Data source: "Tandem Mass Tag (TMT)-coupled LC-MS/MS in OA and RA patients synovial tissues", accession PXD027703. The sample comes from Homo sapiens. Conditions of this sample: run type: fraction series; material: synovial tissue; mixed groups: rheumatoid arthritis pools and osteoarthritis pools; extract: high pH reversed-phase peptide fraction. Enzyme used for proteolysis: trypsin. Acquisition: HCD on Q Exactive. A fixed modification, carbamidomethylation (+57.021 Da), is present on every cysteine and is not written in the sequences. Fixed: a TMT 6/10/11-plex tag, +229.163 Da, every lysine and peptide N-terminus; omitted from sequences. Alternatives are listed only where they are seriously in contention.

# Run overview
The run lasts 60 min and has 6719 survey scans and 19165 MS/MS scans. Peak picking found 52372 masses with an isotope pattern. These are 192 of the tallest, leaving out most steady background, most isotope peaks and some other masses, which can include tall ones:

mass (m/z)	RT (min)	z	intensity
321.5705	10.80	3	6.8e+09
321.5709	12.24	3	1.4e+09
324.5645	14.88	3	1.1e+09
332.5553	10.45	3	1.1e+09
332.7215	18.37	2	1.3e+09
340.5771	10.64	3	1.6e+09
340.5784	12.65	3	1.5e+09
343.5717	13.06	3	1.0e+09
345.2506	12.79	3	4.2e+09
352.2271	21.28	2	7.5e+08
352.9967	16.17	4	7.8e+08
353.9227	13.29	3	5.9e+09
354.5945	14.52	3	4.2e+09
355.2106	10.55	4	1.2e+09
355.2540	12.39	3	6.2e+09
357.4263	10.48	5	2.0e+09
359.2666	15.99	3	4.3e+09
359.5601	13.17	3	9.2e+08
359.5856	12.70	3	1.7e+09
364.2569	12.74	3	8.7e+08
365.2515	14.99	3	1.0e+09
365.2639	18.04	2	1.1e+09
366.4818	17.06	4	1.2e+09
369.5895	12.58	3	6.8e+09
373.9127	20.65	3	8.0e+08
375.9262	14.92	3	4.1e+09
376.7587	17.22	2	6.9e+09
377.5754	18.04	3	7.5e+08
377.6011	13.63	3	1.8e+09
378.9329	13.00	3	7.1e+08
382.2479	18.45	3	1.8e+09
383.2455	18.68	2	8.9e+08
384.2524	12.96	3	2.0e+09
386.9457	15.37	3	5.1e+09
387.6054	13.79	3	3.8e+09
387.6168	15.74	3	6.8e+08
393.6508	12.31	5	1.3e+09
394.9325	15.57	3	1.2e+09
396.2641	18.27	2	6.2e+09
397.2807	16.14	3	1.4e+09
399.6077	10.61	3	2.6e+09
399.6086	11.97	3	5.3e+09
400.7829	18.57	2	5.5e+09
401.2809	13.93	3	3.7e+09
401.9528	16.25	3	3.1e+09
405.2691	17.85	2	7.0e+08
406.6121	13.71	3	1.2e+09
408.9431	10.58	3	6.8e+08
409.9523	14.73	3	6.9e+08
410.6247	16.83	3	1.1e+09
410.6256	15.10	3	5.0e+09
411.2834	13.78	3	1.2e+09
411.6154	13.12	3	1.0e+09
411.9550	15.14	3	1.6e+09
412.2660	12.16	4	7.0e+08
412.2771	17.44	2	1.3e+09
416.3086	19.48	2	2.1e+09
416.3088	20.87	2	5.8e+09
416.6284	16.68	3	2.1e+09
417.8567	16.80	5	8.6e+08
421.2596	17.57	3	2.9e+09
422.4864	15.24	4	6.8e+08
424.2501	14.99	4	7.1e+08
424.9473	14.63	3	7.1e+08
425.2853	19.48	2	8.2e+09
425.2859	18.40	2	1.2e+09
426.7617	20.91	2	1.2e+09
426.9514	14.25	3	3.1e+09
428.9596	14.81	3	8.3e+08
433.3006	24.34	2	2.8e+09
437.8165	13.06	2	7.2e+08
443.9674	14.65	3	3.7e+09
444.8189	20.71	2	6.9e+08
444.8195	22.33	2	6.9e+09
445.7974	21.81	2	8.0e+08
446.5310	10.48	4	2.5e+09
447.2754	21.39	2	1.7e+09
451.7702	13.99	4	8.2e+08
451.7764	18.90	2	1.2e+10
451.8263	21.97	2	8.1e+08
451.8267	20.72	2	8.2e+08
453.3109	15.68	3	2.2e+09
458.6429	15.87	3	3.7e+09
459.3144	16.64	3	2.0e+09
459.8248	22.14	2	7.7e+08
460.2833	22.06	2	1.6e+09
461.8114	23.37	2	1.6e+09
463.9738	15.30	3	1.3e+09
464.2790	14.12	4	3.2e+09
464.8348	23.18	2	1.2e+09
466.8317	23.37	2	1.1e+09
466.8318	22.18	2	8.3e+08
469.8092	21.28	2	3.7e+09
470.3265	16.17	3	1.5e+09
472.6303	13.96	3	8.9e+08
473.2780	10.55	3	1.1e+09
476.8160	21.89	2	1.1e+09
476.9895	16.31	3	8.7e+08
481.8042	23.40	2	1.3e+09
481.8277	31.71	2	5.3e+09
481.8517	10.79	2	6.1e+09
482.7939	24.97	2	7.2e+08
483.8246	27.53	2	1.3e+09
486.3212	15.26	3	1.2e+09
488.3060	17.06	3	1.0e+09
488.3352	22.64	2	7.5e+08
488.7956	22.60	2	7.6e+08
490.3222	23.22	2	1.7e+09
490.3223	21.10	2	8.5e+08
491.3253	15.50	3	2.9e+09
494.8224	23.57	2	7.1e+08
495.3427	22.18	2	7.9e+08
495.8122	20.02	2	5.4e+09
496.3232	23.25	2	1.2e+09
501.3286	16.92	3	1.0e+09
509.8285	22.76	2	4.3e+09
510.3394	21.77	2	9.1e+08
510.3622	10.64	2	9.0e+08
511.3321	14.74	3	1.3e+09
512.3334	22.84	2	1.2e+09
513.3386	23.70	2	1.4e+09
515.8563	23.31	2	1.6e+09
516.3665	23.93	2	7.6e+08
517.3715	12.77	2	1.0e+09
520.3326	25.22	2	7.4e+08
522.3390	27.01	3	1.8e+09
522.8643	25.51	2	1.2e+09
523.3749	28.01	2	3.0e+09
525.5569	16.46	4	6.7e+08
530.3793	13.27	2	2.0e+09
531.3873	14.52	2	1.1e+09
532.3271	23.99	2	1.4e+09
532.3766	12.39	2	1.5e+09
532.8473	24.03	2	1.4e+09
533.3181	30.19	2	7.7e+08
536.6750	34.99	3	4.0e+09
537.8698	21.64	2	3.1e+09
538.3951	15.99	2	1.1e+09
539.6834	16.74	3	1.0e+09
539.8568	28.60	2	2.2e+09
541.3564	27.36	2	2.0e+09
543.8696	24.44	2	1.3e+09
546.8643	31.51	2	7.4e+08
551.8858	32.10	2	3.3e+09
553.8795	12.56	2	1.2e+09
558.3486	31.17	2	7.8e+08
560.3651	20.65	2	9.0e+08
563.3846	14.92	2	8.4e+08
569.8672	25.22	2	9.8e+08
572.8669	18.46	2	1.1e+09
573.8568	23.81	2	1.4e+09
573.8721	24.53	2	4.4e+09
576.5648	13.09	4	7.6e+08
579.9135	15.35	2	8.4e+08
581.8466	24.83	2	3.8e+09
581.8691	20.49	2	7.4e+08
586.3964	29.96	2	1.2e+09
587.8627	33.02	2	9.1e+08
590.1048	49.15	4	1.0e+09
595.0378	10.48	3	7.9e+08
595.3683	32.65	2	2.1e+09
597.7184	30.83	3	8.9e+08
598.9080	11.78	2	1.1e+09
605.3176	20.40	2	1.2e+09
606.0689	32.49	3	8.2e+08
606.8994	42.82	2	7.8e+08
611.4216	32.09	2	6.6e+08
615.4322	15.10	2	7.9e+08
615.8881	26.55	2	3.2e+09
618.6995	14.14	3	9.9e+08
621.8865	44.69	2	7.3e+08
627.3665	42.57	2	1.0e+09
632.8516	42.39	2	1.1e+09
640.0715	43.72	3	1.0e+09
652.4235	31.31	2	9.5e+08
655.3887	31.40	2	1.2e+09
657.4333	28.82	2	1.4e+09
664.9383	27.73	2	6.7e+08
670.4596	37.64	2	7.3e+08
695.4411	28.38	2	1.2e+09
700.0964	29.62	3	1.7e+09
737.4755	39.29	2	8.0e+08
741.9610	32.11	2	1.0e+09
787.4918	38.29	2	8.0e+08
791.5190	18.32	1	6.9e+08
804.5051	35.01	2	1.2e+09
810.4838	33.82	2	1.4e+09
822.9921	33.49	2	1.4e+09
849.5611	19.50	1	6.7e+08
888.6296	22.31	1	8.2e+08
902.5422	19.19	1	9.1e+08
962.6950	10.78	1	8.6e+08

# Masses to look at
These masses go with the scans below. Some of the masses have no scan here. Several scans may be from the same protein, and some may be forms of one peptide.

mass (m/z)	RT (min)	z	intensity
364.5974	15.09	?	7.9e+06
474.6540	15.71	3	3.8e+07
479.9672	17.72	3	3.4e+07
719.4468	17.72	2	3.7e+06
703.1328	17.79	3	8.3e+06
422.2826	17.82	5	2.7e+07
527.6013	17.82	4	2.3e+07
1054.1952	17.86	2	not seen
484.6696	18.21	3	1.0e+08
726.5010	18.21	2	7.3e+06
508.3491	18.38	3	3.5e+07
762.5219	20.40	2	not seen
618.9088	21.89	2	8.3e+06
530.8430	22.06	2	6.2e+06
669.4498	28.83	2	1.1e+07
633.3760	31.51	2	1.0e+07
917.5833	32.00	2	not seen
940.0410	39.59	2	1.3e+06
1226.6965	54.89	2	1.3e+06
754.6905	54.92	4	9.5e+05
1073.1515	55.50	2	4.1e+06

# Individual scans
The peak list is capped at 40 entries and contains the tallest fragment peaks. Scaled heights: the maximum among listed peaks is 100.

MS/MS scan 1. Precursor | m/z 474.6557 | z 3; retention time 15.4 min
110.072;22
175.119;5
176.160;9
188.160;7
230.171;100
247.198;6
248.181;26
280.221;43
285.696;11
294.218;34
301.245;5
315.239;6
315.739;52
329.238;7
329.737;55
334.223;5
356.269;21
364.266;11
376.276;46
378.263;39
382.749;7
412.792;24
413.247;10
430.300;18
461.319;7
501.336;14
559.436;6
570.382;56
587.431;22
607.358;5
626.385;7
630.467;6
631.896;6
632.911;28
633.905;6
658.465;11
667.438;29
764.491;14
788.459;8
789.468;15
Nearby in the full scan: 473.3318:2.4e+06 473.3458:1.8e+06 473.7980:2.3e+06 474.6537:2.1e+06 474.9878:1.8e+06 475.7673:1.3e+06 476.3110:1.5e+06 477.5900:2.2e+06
First choice: KAPPPPK
Match probability: 98%
Source protein: Titin (TTN, Q8WZ42) (or a close relative)
What each peak is: {"230.171": "whole tag", "285.696": "y3²⁺", "294.218": "b1²⁺", "329.737": "b2²⁺", "334.223": "y4²⁺", "376.276": "y1", "378.263": "b3²⁺", "382.749": "y5²⁺", "559.436": "a1", "570.382": "y3", "587.431": "b1", "630.467": "a2", "658.465": "b2", "667.438": "y4", "764.491": "y5"}

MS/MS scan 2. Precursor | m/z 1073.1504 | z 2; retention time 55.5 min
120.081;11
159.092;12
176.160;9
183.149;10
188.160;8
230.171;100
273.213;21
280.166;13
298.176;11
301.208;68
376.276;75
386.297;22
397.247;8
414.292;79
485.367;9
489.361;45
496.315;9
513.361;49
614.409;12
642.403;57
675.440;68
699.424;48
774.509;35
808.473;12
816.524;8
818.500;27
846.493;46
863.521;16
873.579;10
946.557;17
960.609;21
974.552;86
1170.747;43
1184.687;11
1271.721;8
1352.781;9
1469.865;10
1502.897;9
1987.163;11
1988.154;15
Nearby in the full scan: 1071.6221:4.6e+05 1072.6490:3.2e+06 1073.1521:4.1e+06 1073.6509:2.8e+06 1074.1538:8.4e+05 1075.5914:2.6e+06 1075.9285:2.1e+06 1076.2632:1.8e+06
First choice: AIVEGFQPISVVWLK as its M+1 isotope
Match probability: 99%
Source protein: Titin (TTN, Q8WZ42)
What each peak is: {"120.081": "imm F", "159.092": "imm W", "230.171": "whole tag", "273.213": "a1", "280.166": "PIS-H2O internal", "298.176": "PIS internal", "301.208": "b1", "376.276": "y1", "386.297": "a2", "397.247": "PISV internal", "414.292": "b2", "485.367": "a3", "489.361": "y2", "496.315": "PISVV internal", "513.361": "b3", "614.409": "a4", "642.403": "b4", "675.440": "y3", "699.424": "b5", "774.509": "y4", "818.500": "a6", "846.493": "b6", "873.579": "y5", "946.557": "a7", "960.609": "y6", "974.552": "b7", "1170.747": "y8", "1184.687": "b9", "1271.721": "b10", "1352.781": "b11-H2O", "1469.865": "b12", "1502.897": "y11"}

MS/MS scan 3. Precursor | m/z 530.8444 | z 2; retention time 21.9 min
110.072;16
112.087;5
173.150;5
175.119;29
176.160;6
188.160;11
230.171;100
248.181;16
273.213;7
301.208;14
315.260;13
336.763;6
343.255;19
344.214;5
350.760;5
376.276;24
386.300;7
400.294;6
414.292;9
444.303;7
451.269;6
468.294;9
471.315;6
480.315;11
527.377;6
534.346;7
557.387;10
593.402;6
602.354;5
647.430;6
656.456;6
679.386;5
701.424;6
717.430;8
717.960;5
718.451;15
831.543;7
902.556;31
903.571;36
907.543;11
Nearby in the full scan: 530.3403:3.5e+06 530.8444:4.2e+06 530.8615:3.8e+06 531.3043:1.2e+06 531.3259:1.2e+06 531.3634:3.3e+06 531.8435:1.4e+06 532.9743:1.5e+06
First choice: ITIVTQR as its M+1 isotope
Match probability: 85%
Source protein: Titin (TTN, Q8WZ42)
What each peak is: {"112.087": "imm R-NH3", "175.119": "y1", "230.171": "whole tag", "315.260": "a1", "343.255": "b1", "444.303": "b2", "557.387": "b3", "656.456": "b4", "717.430": "y6"}

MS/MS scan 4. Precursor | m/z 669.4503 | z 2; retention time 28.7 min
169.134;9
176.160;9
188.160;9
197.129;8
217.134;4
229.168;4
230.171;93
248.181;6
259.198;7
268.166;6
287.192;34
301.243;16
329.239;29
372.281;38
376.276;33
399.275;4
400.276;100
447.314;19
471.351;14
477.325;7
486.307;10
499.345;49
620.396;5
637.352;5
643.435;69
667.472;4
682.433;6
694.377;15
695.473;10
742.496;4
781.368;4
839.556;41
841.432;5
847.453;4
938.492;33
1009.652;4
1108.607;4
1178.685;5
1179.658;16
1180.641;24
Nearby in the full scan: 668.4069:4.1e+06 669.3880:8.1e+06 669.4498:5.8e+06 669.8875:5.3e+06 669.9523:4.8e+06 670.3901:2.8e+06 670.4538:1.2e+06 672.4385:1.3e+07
First choice: VAVPVPVAK
Match probability: 99%
Source protein: Titin (TTN, Q8WZ42)
What each peak is: {"169.134": "VP-CO internal", "197.129": "VP internal", "230.171": "whole tag", "268.166": "AVP internal", "301.243": "a1", "329.239": "b1", "372.281": "a2", "376.276": "y1", "400.276": "b2", "447.314": "y2", "471.351": "a3", "499.345": "b3", "643.435": "y4", "667.472": "a5", "695.473": "b5", "839.556": "y6"}

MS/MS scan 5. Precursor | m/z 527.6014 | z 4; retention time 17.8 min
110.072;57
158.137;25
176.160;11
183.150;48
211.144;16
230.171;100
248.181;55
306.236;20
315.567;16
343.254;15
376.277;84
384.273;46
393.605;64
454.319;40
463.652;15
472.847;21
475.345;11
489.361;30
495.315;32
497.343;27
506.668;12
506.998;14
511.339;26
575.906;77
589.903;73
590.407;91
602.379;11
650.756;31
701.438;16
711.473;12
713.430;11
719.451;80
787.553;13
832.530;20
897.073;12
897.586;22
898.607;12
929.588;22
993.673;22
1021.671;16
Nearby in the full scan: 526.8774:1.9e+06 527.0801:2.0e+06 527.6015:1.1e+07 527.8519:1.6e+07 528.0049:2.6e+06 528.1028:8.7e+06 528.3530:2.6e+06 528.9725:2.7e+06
First choice: KKPHPIETLK
Match probability: 99%
Source protein: Titin (TTN, Q8WZ42)
What each peak is: {"110.072": "imm H", "183.150": "PI-CO internal", "211.144": "PI internal", "230.171": "whole tag", "315.567": "b2³⁺", "376.277": "y1", "393.605": "b4³⁺", "463.652": "b6³⁺", "472.847": "b2²⁺", "489.361": "y2", "506.668": "b7³⁺", "506.998": "b7³⁺ isotope", "589.903": "b4²⁺", "590.407": "y3", "701.438": "y4-H2O", "719.451": "y4", "832.530": "y5", "929.588": "y6"}

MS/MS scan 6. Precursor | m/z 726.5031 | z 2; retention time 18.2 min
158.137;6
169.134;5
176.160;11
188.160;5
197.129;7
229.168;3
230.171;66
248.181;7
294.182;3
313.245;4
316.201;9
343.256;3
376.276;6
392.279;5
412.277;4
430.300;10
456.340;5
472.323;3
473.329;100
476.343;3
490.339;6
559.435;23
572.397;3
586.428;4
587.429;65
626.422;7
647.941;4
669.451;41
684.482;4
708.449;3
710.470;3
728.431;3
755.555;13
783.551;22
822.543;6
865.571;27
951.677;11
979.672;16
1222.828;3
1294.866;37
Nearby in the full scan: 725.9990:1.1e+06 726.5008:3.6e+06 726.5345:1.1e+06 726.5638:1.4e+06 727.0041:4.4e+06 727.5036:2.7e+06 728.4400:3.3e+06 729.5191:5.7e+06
First choice: KPVPVPK
Match probability: 99%
Source protein: Titin (TTN, Q8WZ42)
What each peak is: {"169.134": "PV-CO internal", "197.129": "PV internal", "230.171": "whole tag", "294.182": "PVP internal", "376.276": "y1", "473.329": "y2", "490.339": "b5²⁺", "559.435": "a1", "572.397": "y3", "587.429": "b1", "669.451": "y4", "684.482": "b2", "755.555": "a3", "783.551": "b3", "865.571": "y6", "951.677": "a5", "979.672": "b5"}

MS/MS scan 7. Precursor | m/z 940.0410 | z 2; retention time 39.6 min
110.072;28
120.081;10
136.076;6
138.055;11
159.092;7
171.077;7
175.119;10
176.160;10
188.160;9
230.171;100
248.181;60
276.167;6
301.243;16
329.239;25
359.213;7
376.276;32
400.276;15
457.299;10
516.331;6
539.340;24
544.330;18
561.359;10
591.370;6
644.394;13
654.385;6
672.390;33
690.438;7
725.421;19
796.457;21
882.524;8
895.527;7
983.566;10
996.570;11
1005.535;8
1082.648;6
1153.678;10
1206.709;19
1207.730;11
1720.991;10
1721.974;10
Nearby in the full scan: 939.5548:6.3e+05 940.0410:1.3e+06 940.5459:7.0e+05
First choice: VAGSQPITVAWYK as its M+1 isotope
Match probability: 90%
Source protein: Titin (TTN, Q8WZ42)
What each peak is: {"136.076": "imm Y", "159.092": "imm W", "230.171": "whole tag", "301.243": "a1", "329.239": "b1", "376.276": "y1", "400.276": "b2", "457.299": "b3", "516.331": "a4", "539.340": "y2", "544.330": "b4", "644.394": "a5", "654.385": "b5-H2O", "672.390": "b5", "725.421": "y3", "796.457": "y4", "882.524": "b7", "895.527": "y5", "983.566": "b8", "996.570": "y6", "1082.648": "b9", "1153.678": "b10", "1206.709": "y8"}

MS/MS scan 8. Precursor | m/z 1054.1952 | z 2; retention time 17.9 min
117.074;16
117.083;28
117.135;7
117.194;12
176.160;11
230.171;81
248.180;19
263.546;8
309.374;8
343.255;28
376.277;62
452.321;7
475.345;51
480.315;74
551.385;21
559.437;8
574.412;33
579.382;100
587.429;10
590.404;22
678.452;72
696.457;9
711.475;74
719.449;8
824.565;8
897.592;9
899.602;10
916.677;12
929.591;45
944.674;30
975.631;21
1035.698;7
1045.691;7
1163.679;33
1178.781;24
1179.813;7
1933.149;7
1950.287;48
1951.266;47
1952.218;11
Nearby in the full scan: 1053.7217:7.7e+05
Same neutral mass as scan 5, in a different charge state and at about the same time. The peaks in common include that scan's y1, y3, y4 and y6.
First choice: KKPHPIETLK
Match probability: 99%
Source protein: Titin (TTN, Q8WZ42)
What each peak is: {"230.171": "whole tag", "376.277": "y1", "559.437": "a1", "587.429": "b1", "590.404": "y3", "719.449": "y4", "916.677": "a2", "929.591": "y6", "944.674": "b2", "1045.691": "parent-NH3²⁺", "1163.679": "y8", "1178.781": "b4"}

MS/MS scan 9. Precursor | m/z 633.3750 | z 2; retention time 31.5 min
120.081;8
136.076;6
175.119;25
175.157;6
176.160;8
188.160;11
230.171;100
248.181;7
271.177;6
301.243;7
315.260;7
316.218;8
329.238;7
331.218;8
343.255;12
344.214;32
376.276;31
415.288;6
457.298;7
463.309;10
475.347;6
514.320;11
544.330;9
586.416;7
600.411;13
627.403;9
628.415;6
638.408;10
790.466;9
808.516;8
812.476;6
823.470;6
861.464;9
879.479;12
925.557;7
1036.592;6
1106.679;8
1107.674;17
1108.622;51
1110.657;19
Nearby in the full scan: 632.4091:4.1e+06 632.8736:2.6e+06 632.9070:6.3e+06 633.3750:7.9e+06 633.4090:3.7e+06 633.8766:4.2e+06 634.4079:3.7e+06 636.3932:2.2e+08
First choice: NVTFTSVIR
Match probability: 99%
Source protein: Titin (TTN, Q8WZ42)
What each peak is: {"120.081": "imm F", "175.119": "y1", "230.171": "whole tag", "271.177": "y2-NH3", "316.218": "a1", "344.214": "b1", "415.288": "a2", "544.330": "b3", "823.470": "y7", "861.464": "b6-H2O", "879.479": "b6"}

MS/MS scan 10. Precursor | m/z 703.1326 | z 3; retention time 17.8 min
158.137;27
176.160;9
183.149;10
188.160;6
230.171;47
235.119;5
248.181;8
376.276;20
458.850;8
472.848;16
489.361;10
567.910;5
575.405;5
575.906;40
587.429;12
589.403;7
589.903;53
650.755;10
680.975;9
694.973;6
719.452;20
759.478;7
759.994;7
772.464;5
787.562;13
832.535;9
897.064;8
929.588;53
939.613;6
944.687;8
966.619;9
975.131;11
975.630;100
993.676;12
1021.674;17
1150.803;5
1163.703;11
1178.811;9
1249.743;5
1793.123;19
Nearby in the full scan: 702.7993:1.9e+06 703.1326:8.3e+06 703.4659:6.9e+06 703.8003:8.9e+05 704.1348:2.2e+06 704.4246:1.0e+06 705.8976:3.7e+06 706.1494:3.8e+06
Same neutral mass as scan 8, in a different charge state and at about the same time. The peaks in common include scan 8's b1, b2, y1, y4, y6 and y8.
First choice: KKPHPIETLK
Match probability: 99%
Source protein: Titin (TTN, Q8WZ42)
What each peak is: {"230.171": "whole tag", "376.276": "y1", "472.848": "b2²⁺", "489.361": "y2", "587.429": "b1", "589.903": "b4²⁺", "694.973": "b6²⁺", "719.452": "y4", "832.535": "y5", "929.588": "y6", "944.687": "b2", "1150.803": "a4", "1163.703": "y8", "1178.811": "b4"}

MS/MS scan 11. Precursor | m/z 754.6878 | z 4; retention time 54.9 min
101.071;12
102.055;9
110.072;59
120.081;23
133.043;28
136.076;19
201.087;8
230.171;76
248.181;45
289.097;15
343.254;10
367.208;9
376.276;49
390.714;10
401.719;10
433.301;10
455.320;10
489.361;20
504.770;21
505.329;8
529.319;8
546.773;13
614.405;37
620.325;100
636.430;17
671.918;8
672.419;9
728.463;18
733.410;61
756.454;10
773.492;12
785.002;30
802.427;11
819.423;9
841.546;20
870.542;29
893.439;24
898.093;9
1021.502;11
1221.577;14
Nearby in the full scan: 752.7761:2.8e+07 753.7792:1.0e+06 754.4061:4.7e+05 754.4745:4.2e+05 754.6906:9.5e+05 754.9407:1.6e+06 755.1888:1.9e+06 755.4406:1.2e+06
First choice: FGADICQAELIIIDKPHFIK
Match probability: 99%
Source protein: Titin (TTN, Q8WZ42)
What each peak is: {"101.071": "imm Q", "102.055": "imm E", "110.072": "imm H", "120.081": "imm F", "133.043": "imm C(cam)", "201.087": "AE internal", "230.171": "whole tag", "289.097": "CQ internal", "376.276": "y1", "455.320": "KP internal", "489.361": "y2", "614.405": "y6²⁺", "620.325": "b4", "636.430": "y3", "671.918": "y7²⁺", "672.419": "y7²⁺ isotope", "728.463": "y8²⁺", "733.410": "b5", "773.492": "y4", "785.002": "y9²⁺", "841.546": "y10²⁺", "870.542": "y5", "893.439": "b6", "898.093": "y11²⁺", "1021.502": "b7", "1221.577": "b9"}

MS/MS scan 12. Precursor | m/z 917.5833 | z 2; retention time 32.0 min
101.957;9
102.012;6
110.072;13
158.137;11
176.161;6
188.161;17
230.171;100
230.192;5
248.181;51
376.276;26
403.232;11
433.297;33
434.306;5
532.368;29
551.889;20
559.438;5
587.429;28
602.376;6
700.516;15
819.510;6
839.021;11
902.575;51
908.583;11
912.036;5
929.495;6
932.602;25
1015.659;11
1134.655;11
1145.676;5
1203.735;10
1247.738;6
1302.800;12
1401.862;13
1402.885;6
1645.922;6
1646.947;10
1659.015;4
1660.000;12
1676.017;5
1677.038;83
First choice: KLSDISTVVGK
Match probability: 99%
Source protein: Titin (TTN, Q8WZ42)
What each peak is: {"230.171": "whole tag", "376.276": "y1", "433.297": "y2", "532.368": "y3", "559.438": "a1", "587.429": "b1", "602.376": "b7²⁺", "700.516": "b2", "819.510": "y6", "902.575": "b4", "908.583": "parent-H2O²⁺", "932.602": "y7", "1015.659": "b5", "1134.655": "y9", "1203.735": "b7", "1247.738": "y10", "1302.800": "b8", "1401.862": "b9"}

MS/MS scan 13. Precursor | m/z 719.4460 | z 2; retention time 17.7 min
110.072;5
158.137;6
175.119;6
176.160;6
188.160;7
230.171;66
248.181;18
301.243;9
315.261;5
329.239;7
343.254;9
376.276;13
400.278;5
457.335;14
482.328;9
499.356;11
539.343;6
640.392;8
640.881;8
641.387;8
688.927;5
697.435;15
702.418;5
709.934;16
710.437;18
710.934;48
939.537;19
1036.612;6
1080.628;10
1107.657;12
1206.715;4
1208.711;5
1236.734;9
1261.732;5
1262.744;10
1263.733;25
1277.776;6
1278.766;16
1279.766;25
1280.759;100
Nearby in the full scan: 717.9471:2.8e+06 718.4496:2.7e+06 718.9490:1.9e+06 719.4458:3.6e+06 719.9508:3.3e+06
First choice: LRPTTTYK
Match probability: 98%
Source protein: Titin (TTN, Q8WZ42)
What each peak is: {"230.171": "whole tag", "315.261": "a1", "343.254": "b1", "376.276": "y1", "482.328": "b2-NH3", "499.356": "b2", "539.343": "y2", "640.392": "y3", "710.437": "parent-H2O²⁺", "710.934": "parent-NH3²⁺", "939.537": "y6"}

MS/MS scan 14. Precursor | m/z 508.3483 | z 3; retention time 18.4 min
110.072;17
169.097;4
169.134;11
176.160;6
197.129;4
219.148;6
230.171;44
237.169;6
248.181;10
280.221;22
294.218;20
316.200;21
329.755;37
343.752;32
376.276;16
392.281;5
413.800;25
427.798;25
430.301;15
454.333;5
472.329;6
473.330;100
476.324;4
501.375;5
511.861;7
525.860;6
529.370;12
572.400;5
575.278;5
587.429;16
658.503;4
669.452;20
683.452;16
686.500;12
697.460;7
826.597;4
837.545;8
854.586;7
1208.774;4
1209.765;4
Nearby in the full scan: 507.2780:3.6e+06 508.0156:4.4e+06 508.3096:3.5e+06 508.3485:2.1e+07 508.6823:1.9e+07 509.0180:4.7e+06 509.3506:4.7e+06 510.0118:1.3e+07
First choice: KVPAPVPK
Match probability: 99%
Source protein: Titin (TTN, Q8WZ42)
What each peak is: {"169.097": "PA internal", "169.134": "VP-CO internal", "197.129": "VP internal", "230.171": "whole tag", "237.169": "y2²⁺", "294.218": "b1²⁺", "343.752": "b2²⁺", "376.276": "y1", "392.281": "b3²⁺", "427.798": "b4²⁺", "473.330": "y2", "476.324": "b5²⁺", "525.860": "b6²⁺", "572.400": "y3", "587.429": "b1", "658.503": "a2", "669.452": "y4", "686.500": "b2", "826.597": "a4", "837.545": "y6", "854.586": "b4"}

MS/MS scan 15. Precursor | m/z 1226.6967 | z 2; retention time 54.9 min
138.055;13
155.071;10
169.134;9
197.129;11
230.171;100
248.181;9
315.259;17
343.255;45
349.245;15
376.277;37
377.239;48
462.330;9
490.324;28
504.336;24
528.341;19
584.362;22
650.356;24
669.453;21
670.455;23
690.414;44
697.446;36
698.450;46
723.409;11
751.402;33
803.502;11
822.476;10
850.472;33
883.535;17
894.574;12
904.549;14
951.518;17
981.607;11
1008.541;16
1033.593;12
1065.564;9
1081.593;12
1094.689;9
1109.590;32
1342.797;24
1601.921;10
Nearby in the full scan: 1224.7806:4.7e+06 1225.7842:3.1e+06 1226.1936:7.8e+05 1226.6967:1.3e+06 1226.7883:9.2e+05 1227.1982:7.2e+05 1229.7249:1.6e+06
First choice: FICTVTGTPVIETIWQK as its M+1 isotope
Match probability: 99%
Source protein: Titin (TTN, Q8WZ42)
What each peak is: {"169.134": "PV-CO internal", "197.129": "PV internal", "230.171": "whole tag", "349.245": "a1", "376.277": "y1", "377.239": "b1", "462.330": "a2", "490.324": "b2", "504.336": "y2", "650.356": "b3", "690.414": "y3", "723.409": "a4", "751.402": "b4", "803.502": "y4", "822.476": "a5", "850.472": "b5", "904.549": "y5", "951.518": "b6", "1008.541": "b7", "1033.593": "y6", "1081.593": "a8", "1109.590": "b8", "1342.797": "y9", "1601.921": "y12"}

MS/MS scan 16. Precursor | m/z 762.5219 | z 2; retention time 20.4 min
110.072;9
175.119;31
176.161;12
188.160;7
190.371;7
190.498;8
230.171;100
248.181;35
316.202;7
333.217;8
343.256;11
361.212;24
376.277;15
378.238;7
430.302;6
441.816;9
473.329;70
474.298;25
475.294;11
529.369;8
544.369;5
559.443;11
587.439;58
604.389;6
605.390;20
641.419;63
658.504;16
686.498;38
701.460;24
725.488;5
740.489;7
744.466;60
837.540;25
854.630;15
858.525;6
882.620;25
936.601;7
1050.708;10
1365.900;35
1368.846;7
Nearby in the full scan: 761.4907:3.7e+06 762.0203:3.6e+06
First choice: KVPVPAPK as its M+1 isotope
Match probability: 99%
Source protein: Titin (TTN, Q8WZ42)
What each peak is: {"230.171": "whole tag", "376.277": "y1", "441.816": "b4²⁺", "473.329": "y2", "544.369": "y3", "641.419": "y4", "658.504": "a2", "686.498": "b2", "740.489": "y5", "837.540": "y6", "854.630": "a4", "882.620": "b4", "936.601": "y7", "1050.708": "b6"}

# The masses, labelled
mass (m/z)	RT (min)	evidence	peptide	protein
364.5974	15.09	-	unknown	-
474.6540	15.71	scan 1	KAPPPPK	TTN (or a close relative)
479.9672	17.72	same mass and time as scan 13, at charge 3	LRPTTTYK	TTN
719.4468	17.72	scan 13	LRPTTTYK	TTN
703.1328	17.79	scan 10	KKPHPIETLK	TTN
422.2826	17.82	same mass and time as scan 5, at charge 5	KKPHPIETLK	TTN
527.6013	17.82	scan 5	KKPHPIETLK	TTN
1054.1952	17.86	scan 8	KKPHPIETLK	TTN
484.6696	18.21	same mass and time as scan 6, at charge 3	KPVPVPK	TTN
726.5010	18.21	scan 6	KPVPVPK	TTN
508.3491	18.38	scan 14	KVPAPVPK	TTN
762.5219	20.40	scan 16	KVPVPAPK as its M+1 isotope	TTN
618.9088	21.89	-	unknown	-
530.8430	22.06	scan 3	ITIVTQR as its M+1 isotope	TTN
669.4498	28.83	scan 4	VAVPVPVAK	TTN
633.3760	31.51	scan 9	NVTFTSVIR	TTN
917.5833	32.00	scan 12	KLSDISTVVGK	TTN
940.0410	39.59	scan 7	VAGSQPITVAWYK as its M+1 isotope	TTN
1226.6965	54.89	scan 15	FICTVTGTPVIETIWQK as its M+1 isotope	TTN
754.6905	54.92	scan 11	FGADICQAELIIIDKPHFIK	TTN
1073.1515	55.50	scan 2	AIVEGFQPISVVWLK as its M+1 isotope	TTN

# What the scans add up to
- Scans 1, 2, 3, 4, 5, 6, 7, 8, 9, 10, 11, 12, 13, 14, 15 and 16: 14 peptides of Titin (TTN, Q8WZ42). These scans cover residues 4497-4513, 4556-4575, 6836-6844, 7499-7513, 8330-8339, 8424-8434, 8928-8935, 9200-9212, 10100-10106, 10256-10262, 10312-10318, 10367-10375, 10519-10526 and 10971-10978 of its 34350 residues. 1 of the peptides could also come from a close relative.